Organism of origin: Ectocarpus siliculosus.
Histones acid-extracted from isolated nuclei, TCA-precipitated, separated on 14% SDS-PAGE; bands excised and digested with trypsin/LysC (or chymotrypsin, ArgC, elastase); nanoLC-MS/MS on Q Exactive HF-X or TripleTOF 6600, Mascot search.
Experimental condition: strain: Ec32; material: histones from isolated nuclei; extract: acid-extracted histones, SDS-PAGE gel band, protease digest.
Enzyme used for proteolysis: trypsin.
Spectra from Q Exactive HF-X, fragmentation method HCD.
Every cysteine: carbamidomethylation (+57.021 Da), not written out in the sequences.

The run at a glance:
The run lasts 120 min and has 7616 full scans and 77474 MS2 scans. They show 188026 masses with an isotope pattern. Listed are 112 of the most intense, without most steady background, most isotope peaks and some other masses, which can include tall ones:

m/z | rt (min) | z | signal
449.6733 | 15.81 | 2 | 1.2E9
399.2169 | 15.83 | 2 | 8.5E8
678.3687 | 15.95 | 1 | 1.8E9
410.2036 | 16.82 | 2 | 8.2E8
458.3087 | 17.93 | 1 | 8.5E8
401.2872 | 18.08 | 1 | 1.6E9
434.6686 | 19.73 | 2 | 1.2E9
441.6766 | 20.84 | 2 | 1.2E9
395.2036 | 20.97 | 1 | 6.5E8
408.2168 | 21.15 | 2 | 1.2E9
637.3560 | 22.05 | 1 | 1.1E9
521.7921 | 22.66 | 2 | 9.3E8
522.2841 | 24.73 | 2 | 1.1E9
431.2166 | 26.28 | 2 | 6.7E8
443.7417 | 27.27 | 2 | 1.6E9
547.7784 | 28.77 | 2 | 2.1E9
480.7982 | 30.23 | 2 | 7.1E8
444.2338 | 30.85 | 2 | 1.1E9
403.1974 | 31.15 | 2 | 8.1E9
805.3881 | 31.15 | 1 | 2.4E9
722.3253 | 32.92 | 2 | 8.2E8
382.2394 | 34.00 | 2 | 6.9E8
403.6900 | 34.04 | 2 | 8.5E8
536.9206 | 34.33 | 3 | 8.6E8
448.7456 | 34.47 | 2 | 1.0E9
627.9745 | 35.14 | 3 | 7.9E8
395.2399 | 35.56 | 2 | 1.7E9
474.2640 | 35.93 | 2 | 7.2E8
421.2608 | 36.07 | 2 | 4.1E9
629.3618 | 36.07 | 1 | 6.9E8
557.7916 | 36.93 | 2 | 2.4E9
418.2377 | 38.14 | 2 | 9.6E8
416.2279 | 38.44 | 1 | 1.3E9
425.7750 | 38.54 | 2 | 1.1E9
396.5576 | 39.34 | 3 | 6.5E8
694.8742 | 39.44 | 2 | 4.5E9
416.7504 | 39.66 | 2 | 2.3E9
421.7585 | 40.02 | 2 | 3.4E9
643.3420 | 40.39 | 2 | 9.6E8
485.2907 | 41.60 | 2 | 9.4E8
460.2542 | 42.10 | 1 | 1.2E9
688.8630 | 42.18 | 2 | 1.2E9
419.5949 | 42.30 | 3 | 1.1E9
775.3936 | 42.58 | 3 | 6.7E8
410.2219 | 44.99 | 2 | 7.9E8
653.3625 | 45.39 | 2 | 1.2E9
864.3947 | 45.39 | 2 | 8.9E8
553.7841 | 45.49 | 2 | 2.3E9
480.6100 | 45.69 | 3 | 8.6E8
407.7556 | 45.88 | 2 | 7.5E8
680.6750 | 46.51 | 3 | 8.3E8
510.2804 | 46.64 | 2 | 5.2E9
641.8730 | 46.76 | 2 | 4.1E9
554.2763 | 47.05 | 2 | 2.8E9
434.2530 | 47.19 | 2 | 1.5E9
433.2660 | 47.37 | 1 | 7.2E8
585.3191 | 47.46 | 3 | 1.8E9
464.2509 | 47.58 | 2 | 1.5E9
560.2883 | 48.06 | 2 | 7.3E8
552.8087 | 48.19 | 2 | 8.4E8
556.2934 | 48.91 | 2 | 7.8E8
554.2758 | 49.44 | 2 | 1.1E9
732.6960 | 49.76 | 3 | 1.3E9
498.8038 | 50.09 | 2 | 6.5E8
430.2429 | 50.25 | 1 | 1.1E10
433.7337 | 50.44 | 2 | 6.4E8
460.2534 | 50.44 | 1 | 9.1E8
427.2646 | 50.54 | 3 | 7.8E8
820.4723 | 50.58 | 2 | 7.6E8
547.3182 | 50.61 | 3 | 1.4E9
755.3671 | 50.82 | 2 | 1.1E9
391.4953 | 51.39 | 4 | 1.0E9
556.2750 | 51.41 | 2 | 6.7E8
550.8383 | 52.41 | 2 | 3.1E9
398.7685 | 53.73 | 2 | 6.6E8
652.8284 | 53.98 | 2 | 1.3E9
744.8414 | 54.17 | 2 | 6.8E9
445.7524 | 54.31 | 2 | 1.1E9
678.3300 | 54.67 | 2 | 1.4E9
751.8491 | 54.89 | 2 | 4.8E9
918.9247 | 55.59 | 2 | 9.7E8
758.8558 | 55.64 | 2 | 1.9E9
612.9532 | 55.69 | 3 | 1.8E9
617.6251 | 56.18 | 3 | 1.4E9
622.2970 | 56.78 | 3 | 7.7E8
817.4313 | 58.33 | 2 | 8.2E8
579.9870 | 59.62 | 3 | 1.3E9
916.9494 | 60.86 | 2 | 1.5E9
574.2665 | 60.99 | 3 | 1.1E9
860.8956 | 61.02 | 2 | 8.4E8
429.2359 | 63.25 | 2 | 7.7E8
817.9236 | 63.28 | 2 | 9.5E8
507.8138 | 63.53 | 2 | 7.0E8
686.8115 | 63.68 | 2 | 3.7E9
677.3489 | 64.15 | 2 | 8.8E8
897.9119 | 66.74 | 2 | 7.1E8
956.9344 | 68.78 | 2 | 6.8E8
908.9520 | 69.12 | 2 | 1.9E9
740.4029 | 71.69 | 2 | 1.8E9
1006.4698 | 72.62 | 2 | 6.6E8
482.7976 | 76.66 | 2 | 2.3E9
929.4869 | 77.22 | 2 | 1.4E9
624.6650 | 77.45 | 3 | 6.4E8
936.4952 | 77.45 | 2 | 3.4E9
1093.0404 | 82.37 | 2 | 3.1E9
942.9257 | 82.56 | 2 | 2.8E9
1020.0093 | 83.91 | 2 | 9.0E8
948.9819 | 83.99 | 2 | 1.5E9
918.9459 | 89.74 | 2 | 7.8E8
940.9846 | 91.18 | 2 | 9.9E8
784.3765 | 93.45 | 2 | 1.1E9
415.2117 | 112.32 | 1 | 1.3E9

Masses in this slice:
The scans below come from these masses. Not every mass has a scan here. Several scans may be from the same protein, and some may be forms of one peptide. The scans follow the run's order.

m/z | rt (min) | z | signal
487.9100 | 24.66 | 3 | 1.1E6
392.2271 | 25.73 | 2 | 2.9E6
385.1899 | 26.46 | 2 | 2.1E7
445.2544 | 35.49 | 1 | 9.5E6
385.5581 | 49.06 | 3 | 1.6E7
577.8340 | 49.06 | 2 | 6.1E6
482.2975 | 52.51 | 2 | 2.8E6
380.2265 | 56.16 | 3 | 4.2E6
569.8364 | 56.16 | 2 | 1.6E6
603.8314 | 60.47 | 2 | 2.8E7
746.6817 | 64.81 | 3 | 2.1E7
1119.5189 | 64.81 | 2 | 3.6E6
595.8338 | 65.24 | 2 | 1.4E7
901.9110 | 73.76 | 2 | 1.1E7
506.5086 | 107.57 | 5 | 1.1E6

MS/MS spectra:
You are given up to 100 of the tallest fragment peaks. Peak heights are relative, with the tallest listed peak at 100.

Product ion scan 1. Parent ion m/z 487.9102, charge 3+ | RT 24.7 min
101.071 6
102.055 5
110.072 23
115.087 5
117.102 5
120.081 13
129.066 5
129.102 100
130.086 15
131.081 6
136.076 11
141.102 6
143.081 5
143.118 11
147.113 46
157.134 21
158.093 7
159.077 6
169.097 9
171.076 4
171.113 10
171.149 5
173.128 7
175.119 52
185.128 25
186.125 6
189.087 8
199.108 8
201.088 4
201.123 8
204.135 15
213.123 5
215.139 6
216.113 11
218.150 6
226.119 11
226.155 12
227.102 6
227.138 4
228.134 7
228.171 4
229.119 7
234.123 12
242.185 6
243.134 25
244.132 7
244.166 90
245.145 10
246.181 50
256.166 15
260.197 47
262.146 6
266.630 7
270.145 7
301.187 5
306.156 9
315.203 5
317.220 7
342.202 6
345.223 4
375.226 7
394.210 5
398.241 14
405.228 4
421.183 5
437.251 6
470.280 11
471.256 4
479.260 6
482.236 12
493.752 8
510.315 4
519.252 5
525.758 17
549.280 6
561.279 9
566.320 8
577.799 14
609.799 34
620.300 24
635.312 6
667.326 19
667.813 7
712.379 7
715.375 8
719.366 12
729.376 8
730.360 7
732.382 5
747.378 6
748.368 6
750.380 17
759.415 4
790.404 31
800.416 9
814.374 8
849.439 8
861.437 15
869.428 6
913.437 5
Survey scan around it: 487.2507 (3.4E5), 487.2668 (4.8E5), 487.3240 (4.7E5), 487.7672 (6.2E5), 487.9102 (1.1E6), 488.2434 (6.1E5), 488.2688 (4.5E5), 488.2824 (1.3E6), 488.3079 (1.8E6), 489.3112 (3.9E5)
Best match: KDPAHVM(ox)TEVYR
Confidence: 99%
Protein: non-specific serine/threonine protein kinase (SNF1, D7G746)
Assigned peaks: 175.119 is y1, 437.251 is y3, 814.374 is y6, 913.437 is y7, 525.758 is y8^2, 561.279 is y9^2, 609.799 is y10^2, 667.326 is y11^2, 244.132 is b2, 549.280 is b5, 158.093 is y1-NH3, 750.380 is y6-CH4SO, 577.799 is y10-CH4SO^2, 226.119 is b2-H2O, 227.102 is b2-NH3, 394.210 is b4-H2O, 266.630 is b5-NH3^2, 635.312 is b11-H2O^2, 482.236 is precursor-NH3^3, 102.055 is Imm-E, 110.072 is Imm-H, 136.076 is Imm-Y

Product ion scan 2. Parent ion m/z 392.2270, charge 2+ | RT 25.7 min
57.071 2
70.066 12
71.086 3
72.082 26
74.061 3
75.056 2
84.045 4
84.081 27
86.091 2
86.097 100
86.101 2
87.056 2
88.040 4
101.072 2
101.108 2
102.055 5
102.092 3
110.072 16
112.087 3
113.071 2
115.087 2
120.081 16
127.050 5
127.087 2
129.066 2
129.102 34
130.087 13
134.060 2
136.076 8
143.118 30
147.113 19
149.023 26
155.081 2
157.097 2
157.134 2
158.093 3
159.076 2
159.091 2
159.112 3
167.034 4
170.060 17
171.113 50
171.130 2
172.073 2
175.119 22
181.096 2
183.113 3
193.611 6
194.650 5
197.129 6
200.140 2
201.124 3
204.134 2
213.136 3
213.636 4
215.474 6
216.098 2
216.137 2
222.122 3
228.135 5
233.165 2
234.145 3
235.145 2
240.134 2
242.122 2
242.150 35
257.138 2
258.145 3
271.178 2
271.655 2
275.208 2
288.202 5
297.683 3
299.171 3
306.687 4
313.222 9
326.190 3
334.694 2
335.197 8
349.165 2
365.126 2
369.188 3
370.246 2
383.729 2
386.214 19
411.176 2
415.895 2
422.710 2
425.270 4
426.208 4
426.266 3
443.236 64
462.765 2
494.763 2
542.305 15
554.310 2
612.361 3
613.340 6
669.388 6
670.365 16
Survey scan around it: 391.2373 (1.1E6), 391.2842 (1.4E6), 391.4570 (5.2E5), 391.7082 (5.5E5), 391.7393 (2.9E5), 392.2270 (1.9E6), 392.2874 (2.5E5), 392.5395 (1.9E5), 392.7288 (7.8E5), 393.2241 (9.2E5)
Best match: LGAVGPGGR
Confidence: 99%
Protein: non-specific serine/threonine protein kinase (SNF1, D7G746)
Assigned peaks: 175.119 is y1, 386.214 is y4, 193.611 is y4^2, 443.236 is y5, 222.122 is y5^2, 542.305 is y6, 271.655 is y6^2, 613.340 is y7, 670.365 is y8, 171.113 is b2, 242.150 is b3, 158.093 is y1-NH3, 369.188 is y4-NH3, 426.208 is y5-NH3, 143.118 is a2, 101.072 is internal-GA-CO, 127.087 is internal-GP-CO, 129.066 is internal-GA, 129.102 is internal-VG-CO, 155.081 is internal-GP, 157.097 is internal-VG, 228.135 is internal-GAV, 70.066 is Imm-P, 72.082 is Imm-V, 86.097 is Imm-L/I, 112.087 is Imm-R-NH3

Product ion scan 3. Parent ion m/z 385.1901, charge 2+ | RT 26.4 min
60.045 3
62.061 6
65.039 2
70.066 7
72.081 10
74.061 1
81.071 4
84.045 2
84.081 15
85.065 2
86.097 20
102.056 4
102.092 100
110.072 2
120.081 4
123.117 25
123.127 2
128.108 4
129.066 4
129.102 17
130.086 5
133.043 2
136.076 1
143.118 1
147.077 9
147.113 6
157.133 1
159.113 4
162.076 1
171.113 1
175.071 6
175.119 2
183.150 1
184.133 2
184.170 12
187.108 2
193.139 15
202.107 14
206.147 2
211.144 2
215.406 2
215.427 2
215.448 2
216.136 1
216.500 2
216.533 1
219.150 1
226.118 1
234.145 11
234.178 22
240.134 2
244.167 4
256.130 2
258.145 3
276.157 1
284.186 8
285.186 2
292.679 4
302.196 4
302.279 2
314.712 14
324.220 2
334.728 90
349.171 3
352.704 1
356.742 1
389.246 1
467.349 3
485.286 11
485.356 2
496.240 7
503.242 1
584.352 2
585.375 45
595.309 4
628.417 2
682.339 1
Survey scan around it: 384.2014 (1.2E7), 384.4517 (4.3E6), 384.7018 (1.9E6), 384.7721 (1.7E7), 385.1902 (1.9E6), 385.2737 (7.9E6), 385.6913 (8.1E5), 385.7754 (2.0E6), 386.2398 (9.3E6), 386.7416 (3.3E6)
Best match: SSVFDSK
Confidence: 90%
Protein: Glyceraldehyde 3-phosphate dehydrogenase alternative name: imm downregulated 12 (GAP, D7FMT2)
Assigned peaks: 147.113 is y1, 234.145 is y2, 349.171 is y3, 496.240 is y4, 595.309 is y5, 682.339 is y6, 175.071 is b2, 129.102 is y1-H2O, 130.086 is y1-NH3, 216.136 is y2-H2O, 256.130 is b3-H2O, 60.045 is a1, 147.077 is a2, 72.081 is Imm-V, 84.081 is Imm-K-NH3, 120.081 is Imm-F

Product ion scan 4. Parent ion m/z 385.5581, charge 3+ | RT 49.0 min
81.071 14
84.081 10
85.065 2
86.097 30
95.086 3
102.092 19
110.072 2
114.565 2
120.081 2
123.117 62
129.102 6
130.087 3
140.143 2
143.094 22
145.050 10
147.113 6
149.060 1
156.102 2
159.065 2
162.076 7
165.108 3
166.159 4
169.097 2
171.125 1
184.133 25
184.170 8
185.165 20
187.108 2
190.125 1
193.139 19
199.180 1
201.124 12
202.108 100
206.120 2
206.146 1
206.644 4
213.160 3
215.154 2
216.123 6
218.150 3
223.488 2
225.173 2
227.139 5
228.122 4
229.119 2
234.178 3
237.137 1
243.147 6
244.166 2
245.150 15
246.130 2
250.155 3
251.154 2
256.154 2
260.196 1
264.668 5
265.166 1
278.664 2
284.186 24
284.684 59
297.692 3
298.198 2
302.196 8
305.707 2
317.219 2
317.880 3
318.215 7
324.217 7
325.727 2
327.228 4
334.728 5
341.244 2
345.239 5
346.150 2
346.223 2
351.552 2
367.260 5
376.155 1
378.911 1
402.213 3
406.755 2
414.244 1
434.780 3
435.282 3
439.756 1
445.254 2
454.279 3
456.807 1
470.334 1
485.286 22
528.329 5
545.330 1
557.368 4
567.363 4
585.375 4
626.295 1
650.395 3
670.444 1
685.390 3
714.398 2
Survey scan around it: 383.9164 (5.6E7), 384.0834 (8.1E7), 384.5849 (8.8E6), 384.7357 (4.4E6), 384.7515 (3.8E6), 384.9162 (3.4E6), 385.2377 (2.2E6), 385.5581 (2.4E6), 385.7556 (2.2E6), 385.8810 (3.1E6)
Best match: LVDLM(ox)LHVAK
Confidence: 99%
Protein: Glyceraldehyde 3-phosphate dehydrogenase alternative name: imm downregulated 12 (GAP, D7FMT2)
Assigned peaks: 147.113 is y1, 218.150 is y2, 317.219 is y3, 454.279 is y4, 567.363 is y5, 284.186 is y5^2, 714.398 is y6, 414.244 is y7^2, 213.160 is b2, 129.102 is y1-H2O, 130.087 is y1-NH3, 201.124 is y2-NH3, 185.165 is a2, 84.081 is Imm-K-NH3, 86.097 is Imm-L/I, 110.072 is Imm-H

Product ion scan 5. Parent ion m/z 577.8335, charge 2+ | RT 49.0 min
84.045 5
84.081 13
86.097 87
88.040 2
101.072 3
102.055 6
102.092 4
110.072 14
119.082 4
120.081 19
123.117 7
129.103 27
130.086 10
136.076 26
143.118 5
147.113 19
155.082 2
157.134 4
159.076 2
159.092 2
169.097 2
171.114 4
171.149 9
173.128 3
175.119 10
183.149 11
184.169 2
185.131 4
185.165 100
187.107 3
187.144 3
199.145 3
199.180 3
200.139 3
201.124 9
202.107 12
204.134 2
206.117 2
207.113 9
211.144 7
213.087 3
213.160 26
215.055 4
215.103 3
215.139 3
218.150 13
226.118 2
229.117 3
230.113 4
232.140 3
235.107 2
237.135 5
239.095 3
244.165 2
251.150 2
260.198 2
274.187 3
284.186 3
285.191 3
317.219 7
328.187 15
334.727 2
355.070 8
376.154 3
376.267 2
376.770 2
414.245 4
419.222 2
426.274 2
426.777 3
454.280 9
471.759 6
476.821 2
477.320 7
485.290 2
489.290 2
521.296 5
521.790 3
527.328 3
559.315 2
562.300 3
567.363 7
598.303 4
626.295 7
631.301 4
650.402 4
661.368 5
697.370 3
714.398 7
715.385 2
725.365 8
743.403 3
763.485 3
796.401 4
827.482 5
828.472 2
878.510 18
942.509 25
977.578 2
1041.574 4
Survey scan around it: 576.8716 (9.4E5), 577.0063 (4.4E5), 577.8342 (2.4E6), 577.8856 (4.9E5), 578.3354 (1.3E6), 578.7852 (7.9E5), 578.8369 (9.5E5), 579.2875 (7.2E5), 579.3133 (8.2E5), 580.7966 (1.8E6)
The same neutral mass as scan 4, at another charge and at about the same time. Recurring here: that scan's y1, y2, y3, y4, y5, y5^2, y6 and y7^2.
Best match: LVDLM(ox)LHVAK
Confidence: 99%
Protein: Glyceraldehyde 3-phosphate dehydrogenase alternative name: imm downregulated 12 (GAP, D7FMT2)
Assigned peaks: 147.113 is y1, 218.150 is y2, 317.219 is y3, 454.280 is y4, 567.363 is y5, 284.186 is y5^2, 714.398 is y6, 827.482 is y7, 414.245 is y7^2, 942.509 is y8, 471.759 is y8^2, 1041.574 is y9, 521.296 is y9^2, 213.160 is b2, 328.187 is b3, 129.103 is y1-H2O, 130.086 is y1-NH3, 200.139 is y2-H2O, 201.124 is y2-NH3, 650.402 is y6-CH4SO, 697.370 is y6-NH3, 763.485 is y7-CH4SO, 878.510 is y8-CH4SO, 977.578 is y9-CH4SO, 489.290 is y9-CH4SO^2, 185.165 is a2, 143.118 is internal-VA-CO, 171.114 is internal-VA, 187.107 is internal-VD-CO, 215.103 is internal-VD, 229.117 is internal-DL, 237.135 is internal-HV, 251.150 is internal-LH, 376.154 is internal-DLM(ox), 84.081 is Imm-K-NH3, 86.097 is Imm-L/I, 88.040 is Imm-D, 110.072 is Imm-H

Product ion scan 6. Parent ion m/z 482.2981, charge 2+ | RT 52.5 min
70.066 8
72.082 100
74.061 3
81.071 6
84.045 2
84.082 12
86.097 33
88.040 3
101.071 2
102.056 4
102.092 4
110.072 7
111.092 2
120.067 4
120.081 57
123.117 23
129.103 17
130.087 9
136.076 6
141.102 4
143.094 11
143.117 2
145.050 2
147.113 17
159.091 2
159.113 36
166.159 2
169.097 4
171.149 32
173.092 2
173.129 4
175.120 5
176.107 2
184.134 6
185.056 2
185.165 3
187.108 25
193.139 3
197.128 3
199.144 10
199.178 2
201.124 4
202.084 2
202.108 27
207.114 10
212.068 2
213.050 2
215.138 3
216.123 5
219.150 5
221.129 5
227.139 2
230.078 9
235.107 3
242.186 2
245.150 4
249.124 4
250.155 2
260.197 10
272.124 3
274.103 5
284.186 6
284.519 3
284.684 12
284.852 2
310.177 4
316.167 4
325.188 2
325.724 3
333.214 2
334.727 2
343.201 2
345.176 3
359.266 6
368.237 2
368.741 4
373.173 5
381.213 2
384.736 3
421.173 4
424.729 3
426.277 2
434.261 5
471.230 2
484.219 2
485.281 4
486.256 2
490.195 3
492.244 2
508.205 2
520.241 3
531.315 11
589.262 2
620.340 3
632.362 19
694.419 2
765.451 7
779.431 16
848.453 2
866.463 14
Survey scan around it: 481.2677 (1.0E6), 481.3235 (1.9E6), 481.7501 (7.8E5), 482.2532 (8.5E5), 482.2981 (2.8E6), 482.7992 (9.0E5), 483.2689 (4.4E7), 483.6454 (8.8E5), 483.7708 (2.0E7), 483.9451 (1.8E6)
Best match: VVAGLTLYK
Confidence: 40%
Protein: non-specific serine/threonine protein kinase (SNF1, D7G746), if the peptide is right
Assigned peaks: 147.113 is y1, 310.177 is y2, 694.419 is y6, 765.451 is y7, 199.144 is b2, 129.103 is y1-H2O, 130.087 is y1-NH3, 171.149 is a2, 242.186 is a3, 343.201 is internal-AGLT, 72.082 is Imm-V, 74.061 is Imm-T, 84.082 is Imm-K-NH3, 86.097 is Imm-L/I, 136.076 is Imm-Y
Probable co-eluting peptide: VSFTGDVLK, 2+, precursor 483.27. Ions: 187.108 is b2, 260.197 is y2, 359.266 is y3, 492.244 is b5, 531.315 is y5, 632.362 is y6, 779.431 is y7, 866.463 is y8

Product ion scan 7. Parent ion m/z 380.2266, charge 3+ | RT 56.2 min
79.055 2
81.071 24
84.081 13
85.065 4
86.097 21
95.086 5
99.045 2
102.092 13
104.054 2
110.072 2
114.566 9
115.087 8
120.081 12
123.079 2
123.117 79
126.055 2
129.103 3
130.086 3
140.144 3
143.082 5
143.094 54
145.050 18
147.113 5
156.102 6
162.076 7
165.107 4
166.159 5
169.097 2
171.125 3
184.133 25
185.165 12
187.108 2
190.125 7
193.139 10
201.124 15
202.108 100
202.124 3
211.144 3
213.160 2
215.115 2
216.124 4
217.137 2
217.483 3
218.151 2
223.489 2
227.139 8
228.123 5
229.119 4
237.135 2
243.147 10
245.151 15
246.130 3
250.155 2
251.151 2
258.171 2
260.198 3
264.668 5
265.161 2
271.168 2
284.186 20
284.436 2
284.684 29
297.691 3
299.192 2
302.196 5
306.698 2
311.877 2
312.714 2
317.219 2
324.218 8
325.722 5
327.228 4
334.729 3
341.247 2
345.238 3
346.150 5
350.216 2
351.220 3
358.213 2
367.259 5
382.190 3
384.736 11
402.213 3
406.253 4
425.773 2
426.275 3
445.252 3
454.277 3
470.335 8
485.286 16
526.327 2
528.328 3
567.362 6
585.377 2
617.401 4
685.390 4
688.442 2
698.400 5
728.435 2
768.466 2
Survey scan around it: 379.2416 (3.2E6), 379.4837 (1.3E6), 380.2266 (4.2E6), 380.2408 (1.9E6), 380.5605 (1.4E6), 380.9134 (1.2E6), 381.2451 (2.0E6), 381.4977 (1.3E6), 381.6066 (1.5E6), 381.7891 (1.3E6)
Compared with scan 5, this peptide measures about 15.99 Da lighter. Recurring here: scan 5's b2, y1, y2, y3, y4, y5 and y5^2. Moved by the same mass, divided by the ion's charge: that scan's y6 to 698.400, y7^2 to 406.253.
Best match: LVDLMLHVAK
Confidence: 90%
Protein: Glyceraldehyde 3-phosphate dehydrogenase alternative name: imm downregulated 12 (GAP, D7FMT2)
Assigned peaks: 147.113 is y1, 218.151 is y2, 317.219 is y3, 454.277 is y4, 567.362 is y5, 284.186 is y5^2, 698.400 is y6, 406.253 is y7^2, 271.168 is y7^3, 213.160 is b2, 685.390 is b6, 129.103 is y1-H2O, 130.086 is y1-NH3, 201.124 is y2-NH3, 185.165 is a2, 84.081 is Imm-K-NH3, 86.097 is Imm-L/I, 104.054 is Imm-M, 110.072 is Imm-H

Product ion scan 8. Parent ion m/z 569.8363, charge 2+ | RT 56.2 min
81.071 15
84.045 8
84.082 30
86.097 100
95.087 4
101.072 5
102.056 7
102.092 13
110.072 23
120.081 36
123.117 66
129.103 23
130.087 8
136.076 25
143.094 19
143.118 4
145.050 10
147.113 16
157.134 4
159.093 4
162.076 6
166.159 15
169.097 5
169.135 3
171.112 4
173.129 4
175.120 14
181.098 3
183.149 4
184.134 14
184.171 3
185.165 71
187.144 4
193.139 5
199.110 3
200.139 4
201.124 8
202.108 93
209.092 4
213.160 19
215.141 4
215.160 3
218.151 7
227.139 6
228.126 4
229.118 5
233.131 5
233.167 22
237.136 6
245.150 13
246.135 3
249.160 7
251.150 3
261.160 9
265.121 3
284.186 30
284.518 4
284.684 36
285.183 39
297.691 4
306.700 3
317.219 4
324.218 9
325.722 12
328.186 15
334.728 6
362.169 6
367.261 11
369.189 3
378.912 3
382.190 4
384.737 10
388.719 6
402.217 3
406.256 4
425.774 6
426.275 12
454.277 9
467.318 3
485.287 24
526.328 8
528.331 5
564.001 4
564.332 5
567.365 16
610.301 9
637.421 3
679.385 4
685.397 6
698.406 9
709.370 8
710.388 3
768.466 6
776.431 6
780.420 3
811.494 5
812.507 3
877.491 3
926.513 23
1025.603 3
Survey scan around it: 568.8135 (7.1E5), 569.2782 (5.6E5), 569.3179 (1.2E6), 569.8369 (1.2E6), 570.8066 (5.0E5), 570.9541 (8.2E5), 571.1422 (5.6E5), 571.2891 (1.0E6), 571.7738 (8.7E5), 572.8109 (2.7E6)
Same neutral mass as scan 7, in a different charge state and at about the same time. Recurring here: that scan's b6, y1, y2, y3, y4, y5, y5^2 and y6.
Best match: LVDLMLHVAK
Confidence: 99%
Protein: Glyceraldehyde 3-phosphate dehydrogenase alternative name: imm downregulated 12 (GAP, D7FMT2)
Assigned peaks: 147.113 is y1, 218.151 is y2, 317.219 is y3, 454.277 is y4, 567.365 is y5, 284.186 is y5^2, 698.406 is y6, 811.494 is y7, 926.513 is y8, 213.160 is b2, 328.186 is b3, 685.397 is b6, 129.103 is y1-H2O, 130.087 is y1-NH3, 200.139 is y2-H2O, 201.124 is y2-NH3, 185.165 is a2, 382.190 is internal-MLH, 84.082 is Imm-K-NH3, 86.097 is Imm-L/I, 110.072 is Imm-H

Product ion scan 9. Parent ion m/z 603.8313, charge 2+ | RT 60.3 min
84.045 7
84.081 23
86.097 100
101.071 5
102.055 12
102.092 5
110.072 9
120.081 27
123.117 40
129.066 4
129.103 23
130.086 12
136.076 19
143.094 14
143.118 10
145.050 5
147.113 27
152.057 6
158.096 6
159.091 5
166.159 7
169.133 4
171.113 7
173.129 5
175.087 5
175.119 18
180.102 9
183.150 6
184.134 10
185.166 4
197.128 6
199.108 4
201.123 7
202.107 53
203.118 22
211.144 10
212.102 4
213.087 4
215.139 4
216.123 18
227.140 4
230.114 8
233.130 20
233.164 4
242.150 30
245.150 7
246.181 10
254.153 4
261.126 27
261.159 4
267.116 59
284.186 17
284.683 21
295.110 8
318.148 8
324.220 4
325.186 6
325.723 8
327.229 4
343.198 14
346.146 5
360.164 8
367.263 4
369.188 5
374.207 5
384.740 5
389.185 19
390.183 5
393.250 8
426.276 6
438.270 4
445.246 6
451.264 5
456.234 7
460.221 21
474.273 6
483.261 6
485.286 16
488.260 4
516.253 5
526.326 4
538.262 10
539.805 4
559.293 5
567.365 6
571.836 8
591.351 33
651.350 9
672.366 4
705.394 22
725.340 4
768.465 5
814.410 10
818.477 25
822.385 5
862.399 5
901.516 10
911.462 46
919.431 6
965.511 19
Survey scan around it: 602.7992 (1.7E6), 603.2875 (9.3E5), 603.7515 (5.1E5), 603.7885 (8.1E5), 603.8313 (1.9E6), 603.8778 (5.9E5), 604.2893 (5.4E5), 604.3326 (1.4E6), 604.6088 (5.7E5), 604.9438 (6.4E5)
Best match: AGIM(ox)LNPTFVK
Confidence: 99%
Protein: Glyceraldehyde 3-phosphate dehydrogenase alternative name: imm downregulated 12 (GAP, D7FMT2)
Assigned peaks: 147.113 is y1, 246.181 is y2, 393.250 is y3, 591.351 is y5, 705.394 is y6, 818.477 is y7, 965.511 is y8, 483.261 is y8^2, 539.805 is y9^2, 129.066 is b2, 242.150 is b3, 389.185 is b4, 814.410 is b8, 129.103 is y1-H2O, 130.086 is y1-NH3, 901.516 is y8-CH4SO, 451.264 is y8-CH4SO^2, 325.186 is b4-CH4SO, 438.270 is b5-CH4SO, 101.071 is a2, 571.836 is precursor-CH4SO^2, 318.148 is internal-GIM(ox), 445.246 is internal-PTFV, 460.221 is internal-NPTF, 84.081 is Imm-K-NH3, 86.097 is Imm-L/I, 120.081 is Imm-F

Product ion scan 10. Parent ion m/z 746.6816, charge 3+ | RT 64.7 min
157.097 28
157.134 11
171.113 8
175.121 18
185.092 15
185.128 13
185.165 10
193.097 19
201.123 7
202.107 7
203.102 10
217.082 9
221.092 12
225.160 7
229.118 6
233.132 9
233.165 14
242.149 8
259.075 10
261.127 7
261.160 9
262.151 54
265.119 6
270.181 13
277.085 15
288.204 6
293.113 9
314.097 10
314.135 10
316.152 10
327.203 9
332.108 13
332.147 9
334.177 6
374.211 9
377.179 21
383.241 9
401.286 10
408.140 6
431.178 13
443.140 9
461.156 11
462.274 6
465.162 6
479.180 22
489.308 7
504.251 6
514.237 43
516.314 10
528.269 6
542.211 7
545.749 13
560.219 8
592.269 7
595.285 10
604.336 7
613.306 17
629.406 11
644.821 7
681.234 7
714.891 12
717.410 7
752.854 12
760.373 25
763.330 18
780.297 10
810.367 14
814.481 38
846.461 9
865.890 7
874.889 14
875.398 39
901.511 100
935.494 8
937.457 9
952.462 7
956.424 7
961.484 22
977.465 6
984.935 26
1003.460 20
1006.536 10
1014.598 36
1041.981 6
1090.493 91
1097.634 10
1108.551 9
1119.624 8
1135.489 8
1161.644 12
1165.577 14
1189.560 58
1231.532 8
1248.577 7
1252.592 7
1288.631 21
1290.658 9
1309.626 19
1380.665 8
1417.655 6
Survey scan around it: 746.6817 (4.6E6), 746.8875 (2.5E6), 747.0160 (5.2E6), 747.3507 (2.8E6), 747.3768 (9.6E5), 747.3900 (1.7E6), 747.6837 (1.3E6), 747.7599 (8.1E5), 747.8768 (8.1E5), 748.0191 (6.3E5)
Best match: GVLGYEDSEVVSQDFVHDSR
Confidence: 99%
Protein: Glyceraldehyde 3-phosphate dehydrogenase alternative name: imm downregulated 12 (GAP, D7FMT2)
Assigned peaks: 175.121 is y1, 262.151 is y2, 377.179 is y3, 514.237 is y4, 613.306 is y5, 760.373 is y6, 875.398 is y7, 1003.460 is y8, 1090.493 is y9, 545.749 is y9^2, 1189.560 is y10, 595.285 is y10^2, 1288.631 is y11, 644.821 is y11^2, 752.854 is y13^2, 810.367 is y14^2, 874.889 is y15^2, 956.424 is y16^2, 984.935 is y17^2, 157.097 is b2, 270.181 is b3, 327.203 is b4, 865.890 is y15-H2O^2, 314.097 is internal-EDS-H2O, 316.152 is internal-SEV, 332.108 is internal-EDS, 334.177 is internal-LGY, 408.140 is internal-YED, 431.178 is internal-DSEV, 465.162 is internal-GYED
Probable co-eluting peptide: TTEM(ox)ISGQLDLLR, 2+, precursor 746.89. Ions: 203.102 is b2, 288.204 is y2, 332.147 is b3, 401.286 is y3, 479.180 is b4, 516.314 is y4, 592.269 is b5, 814.481 is y7, 901.511 is y8, 977.465 is b9, 1014.598 is y9

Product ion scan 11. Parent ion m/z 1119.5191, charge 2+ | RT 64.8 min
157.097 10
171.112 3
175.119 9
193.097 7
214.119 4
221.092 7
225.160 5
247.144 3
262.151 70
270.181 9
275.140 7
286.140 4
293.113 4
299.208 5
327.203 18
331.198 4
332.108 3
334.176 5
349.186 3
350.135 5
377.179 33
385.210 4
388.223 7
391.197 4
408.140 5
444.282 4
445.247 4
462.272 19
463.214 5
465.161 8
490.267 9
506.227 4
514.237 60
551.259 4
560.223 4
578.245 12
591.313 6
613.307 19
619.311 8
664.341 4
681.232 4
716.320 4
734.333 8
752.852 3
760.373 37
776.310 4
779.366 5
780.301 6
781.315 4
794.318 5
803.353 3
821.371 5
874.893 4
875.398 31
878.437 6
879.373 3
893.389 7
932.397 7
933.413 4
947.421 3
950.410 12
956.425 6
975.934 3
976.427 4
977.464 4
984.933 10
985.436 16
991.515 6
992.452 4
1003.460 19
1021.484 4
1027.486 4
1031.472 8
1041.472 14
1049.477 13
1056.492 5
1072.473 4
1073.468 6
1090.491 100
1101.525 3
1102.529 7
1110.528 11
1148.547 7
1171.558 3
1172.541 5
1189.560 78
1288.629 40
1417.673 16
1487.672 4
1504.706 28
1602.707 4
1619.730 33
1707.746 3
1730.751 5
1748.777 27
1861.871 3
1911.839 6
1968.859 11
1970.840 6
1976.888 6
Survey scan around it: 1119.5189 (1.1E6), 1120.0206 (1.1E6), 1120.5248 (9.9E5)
Same neutral mass as scan 10, at another charge and at about the same time. The peaks in common include that scan's y8, y9, y10, y11, y13^2, y15^2, y16^2 and y17^2.
Best match: GVLGYEDSEVVSQDFVHDSR
Confidence: 99%
Protein: Glyceraldehyde 3-phosphate dehydrogenase alternative name: imm downregulated 12 (GAP, D7FMT2)
Assigned peaks: 175.119 is y1, 262.151 is y2, 377.179 is y3, 514.237 is y4, 613.307 is y5, 760.373 is y6, 875.398 is y7, 1003.460 is y8, 1090.491 is y9, 1189.560 is y10, 1288.629 is y11, 1417.673 is y12, 1504.706 is y13, 752.852 is y13^2, 1619.730 is y14, 1748.777 is y15, 874.893 is y15^2, 1911.839 is y16, 956.425 is y16^2, 1968.859 is y17, 984.933 is y17^2, 1041.472 is y18^2, 157.097 is b2, 270.181 is b3, 327.203 is b4, 490.267 is b5, 619.311 is b6, 734.333 is b7, 821.371 is b8, 950.410 is b9, 1049.477 is b10, 1148.547 is b11, 1861.871 is b17, 1976.888 is b18, 1072.473 is y9-H2O, 1073.468 is y9-NH3, 1171.558 is y10-H2O, 1172.541 is y10-NH3, 1487.672 is y13-NH3, 1602.707 is y14-NH3, 1730.751 is y15-H2O, 947.421 is y16-H2O^2, 975.934 is y17-H2O^2, 976.427 is y17-NH3^2, 716.320 is b7-H2O, 803.353 is b8-H2O, 932.397 is b9-H2O, 1031.472 is b10-H2O, 299.208 is a4, 462.272 is a5, 591.313 is a6, 1021.484 is a10, 171.112 is internal-LG, 193.097 is internal-GY-CO, 221.092 is internal-GY, 247.144 is internal-FV, 293.113 is internal-YE, 332.108 is internal-EDS, 334.176 is internal-LGY, 350.135 is internal-GYE, 408.140 is internal-YED, 465.161 is internal-GYED, 985.436 is y17^2 13C

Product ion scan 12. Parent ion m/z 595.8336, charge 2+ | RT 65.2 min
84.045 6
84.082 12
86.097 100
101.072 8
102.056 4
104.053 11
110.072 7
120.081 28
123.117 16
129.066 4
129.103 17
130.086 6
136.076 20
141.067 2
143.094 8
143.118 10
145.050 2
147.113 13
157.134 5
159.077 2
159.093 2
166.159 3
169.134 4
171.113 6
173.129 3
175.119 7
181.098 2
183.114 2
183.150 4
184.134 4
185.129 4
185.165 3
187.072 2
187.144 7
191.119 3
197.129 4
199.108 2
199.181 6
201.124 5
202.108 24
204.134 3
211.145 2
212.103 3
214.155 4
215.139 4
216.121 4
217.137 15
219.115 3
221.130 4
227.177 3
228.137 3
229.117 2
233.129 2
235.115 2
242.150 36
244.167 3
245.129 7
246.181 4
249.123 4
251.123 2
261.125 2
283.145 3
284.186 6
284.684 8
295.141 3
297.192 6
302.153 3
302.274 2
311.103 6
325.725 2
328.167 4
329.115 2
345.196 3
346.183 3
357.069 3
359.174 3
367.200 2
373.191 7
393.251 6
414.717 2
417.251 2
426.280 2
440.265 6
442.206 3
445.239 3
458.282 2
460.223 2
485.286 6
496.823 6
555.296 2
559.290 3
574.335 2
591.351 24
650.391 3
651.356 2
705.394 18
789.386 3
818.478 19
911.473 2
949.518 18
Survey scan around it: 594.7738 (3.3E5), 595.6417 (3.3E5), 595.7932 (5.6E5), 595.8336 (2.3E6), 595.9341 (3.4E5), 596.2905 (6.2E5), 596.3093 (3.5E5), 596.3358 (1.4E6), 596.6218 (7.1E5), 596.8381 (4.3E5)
Against scan 9, this peptide measures about 16.00 Da lighter. The peaks in common include scan 9's b2, b3, y1, y2, y3, y5, y6 and y7. Moved by the same mass: that scan's b4 to 373.191, y8 to 949.518.
Best match: AGIMLNPTFVK
Confidence: 99%
Protein: Glyceraldehyde 3-phosphate dehydrogenase alternative name: imm downregulated 12 (GAP, D7FMT2)
Assigned peaks: 147.113 is y1, 246.181 is y2, 393.251 is y3, 591.351 is y5, 705.394 is y6, 818.478 is y7, 949.518 is y8, 129.066 is b2, 242.150 is b3, 373.191 is b4, 129.103 is y1-H2O, 130.086 is y1-NH3, 101.072 is a2, 214.155 is a3, 345.196 is a4, 143.118 is internal-GI-CO, 171.113 is internal-GI, 181.098 is internal-PT-H2O, 199.108 is internal-PT, 212.103 is internal-NP, 221.130 is internal-TF-CO, 228.137 is internal-LN, 249.123 is internal-TF, 302.153 is internal-GIM, 359.174 is internal-MLN, 460.223 is internal-NPTF, 84.082 is Imm-K-NH3, 86.097 is Imm-L/I, 104.053 is Imm-M, 120.081 is Imm-F

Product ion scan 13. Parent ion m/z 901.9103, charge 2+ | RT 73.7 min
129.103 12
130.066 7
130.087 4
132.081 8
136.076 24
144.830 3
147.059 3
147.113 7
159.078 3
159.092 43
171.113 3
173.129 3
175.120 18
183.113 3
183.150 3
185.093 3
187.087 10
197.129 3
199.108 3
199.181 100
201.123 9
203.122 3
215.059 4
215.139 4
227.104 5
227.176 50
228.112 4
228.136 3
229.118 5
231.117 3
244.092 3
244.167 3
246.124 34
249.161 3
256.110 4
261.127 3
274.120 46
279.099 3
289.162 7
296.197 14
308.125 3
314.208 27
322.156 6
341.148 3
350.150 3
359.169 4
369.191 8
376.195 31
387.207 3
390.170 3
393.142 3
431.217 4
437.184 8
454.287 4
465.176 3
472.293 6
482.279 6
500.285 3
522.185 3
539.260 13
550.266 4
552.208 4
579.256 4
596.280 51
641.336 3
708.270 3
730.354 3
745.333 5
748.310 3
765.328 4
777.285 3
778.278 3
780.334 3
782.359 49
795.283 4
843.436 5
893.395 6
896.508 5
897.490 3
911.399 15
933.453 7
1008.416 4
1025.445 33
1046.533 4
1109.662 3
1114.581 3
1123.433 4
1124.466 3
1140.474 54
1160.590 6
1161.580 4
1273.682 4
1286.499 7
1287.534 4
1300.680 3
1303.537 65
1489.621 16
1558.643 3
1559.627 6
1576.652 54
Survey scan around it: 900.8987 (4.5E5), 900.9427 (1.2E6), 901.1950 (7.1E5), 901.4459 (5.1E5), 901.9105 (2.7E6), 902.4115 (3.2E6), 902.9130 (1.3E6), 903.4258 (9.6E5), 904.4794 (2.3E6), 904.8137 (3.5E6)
Best match: IISWYDNEWGYSNR
Confidence: 99%
Protein: Glyceraldehyde 3-phosphate dehydrogenase alternative name: imm downregulated 12 (GAP, D7FMT2)
Assigned peaks: 175.120 is y1, 289.162 is y2, 376.195 is y3, 539.260 is y4, 596.280 is y5, 782.359 is y6, 911.399 is y7, 1025.445 is y8, 1140.474 is y9, 1303.537 is y10, 1489.621 is y11, 1576.652 is y12, 227.176 is b2, 314.208 is b3, 500.285 is b4, 359.169 is y3-NH3, 579.256 is y5-NH3, 765.328 is y6-NH3, 1008.416 is y8-NH3, 1558.643 is y12-H2O, 1559.627 is y12-NH3, 296.197 is b3-H2O, 482.279 is b4-H2O, 199.181 is a2, 472.293 is a4, 893.395 is precursor-NH3^2, 173.129 is internal-IS-CO, 183.113 is internal-IS-H2O, 201.123 is internal-IS, 244.092 is internal-NE, 246.124 is internal-SW-CO, 256.110 is internal-SW-H2O, 274.120 is internal-SW, 279.099 is internal-YD, 308.125 is internal-GYS, 322.156 is internal-WY-CO, 350.150 is internal-WY, 369.191 is internal-ISW-H2O, 387.207 is internal-ISW, 393.142 is internal-YDN, 437.184 is internal-SWY, 465.176 is internal-WYD, 522.185 is internal-YDNE, 550.266 is internal-ISWY, 552.208 is internal-SWYD, 136.076 is Imm-Y, 159.092 is Imm-W

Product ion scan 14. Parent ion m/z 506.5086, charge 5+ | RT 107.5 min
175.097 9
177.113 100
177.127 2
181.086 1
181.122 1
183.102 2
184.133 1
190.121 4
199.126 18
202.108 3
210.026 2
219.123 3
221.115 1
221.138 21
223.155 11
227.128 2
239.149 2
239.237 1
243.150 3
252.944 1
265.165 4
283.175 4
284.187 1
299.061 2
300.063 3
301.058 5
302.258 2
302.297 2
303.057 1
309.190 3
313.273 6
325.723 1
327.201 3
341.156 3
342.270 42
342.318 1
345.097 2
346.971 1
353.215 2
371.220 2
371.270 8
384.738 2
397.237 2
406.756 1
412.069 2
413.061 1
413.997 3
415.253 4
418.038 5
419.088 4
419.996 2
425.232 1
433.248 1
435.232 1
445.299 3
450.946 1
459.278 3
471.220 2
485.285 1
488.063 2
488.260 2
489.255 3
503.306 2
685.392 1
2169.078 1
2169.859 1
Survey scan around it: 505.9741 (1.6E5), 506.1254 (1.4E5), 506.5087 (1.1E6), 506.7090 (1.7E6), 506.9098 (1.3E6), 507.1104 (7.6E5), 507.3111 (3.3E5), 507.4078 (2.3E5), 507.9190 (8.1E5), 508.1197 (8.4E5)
Best match: unknown

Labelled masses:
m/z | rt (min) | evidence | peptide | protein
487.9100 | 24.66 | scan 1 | KDPAHVM(ox)TEVYR | SNF1
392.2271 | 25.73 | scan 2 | LGAVGPGGR | SNF1
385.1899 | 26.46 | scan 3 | SSVFDSK | GAP
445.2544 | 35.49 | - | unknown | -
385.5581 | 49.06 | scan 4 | LVDLM(ox)LHVAK | GAP
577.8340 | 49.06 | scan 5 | LVDLM(ox)LHVAK | GAP
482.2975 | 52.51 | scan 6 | VVAGLTLYK (only a guess) | SNF1, if the peptide is right
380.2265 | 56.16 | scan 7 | LVDLMLHVAK | GAP
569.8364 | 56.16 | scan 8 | LVDLMLHVAK | GAP
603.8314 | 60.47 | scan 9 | AGIM(ox)LNPTFVK | GAP
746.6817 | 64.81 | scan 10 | GVLGYEDSEVVSQDFVHDSR | GAP
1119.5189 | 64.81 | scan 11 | GVLGYEDSEVVSQDFVHDSR | GAP
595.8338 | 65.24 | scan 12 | AGIMLNPTFVK | GAP
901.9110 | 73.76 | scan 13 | IISWYDNEWGYSNR | GAP
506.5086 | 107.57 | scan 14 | unknown | -

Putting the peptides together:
- Scans 1 and 2: 2 peptides of non-specific serine/threonine protein kinase (SNF1, D7G746). These scans cover residues 445-456 and 530-538 of its 616 residues. Scan 6 may belong here too.
- Scans 3, 4, 5, 7, 8, 9, 10, 11, 12 and 13: 5 peptides of Glyceraldehyde 3-phosphate dehydrogenase alternative name: imm downregulated 12 (GAP, D7FMT2). These scans cover residues 249-310 of its 314 residues.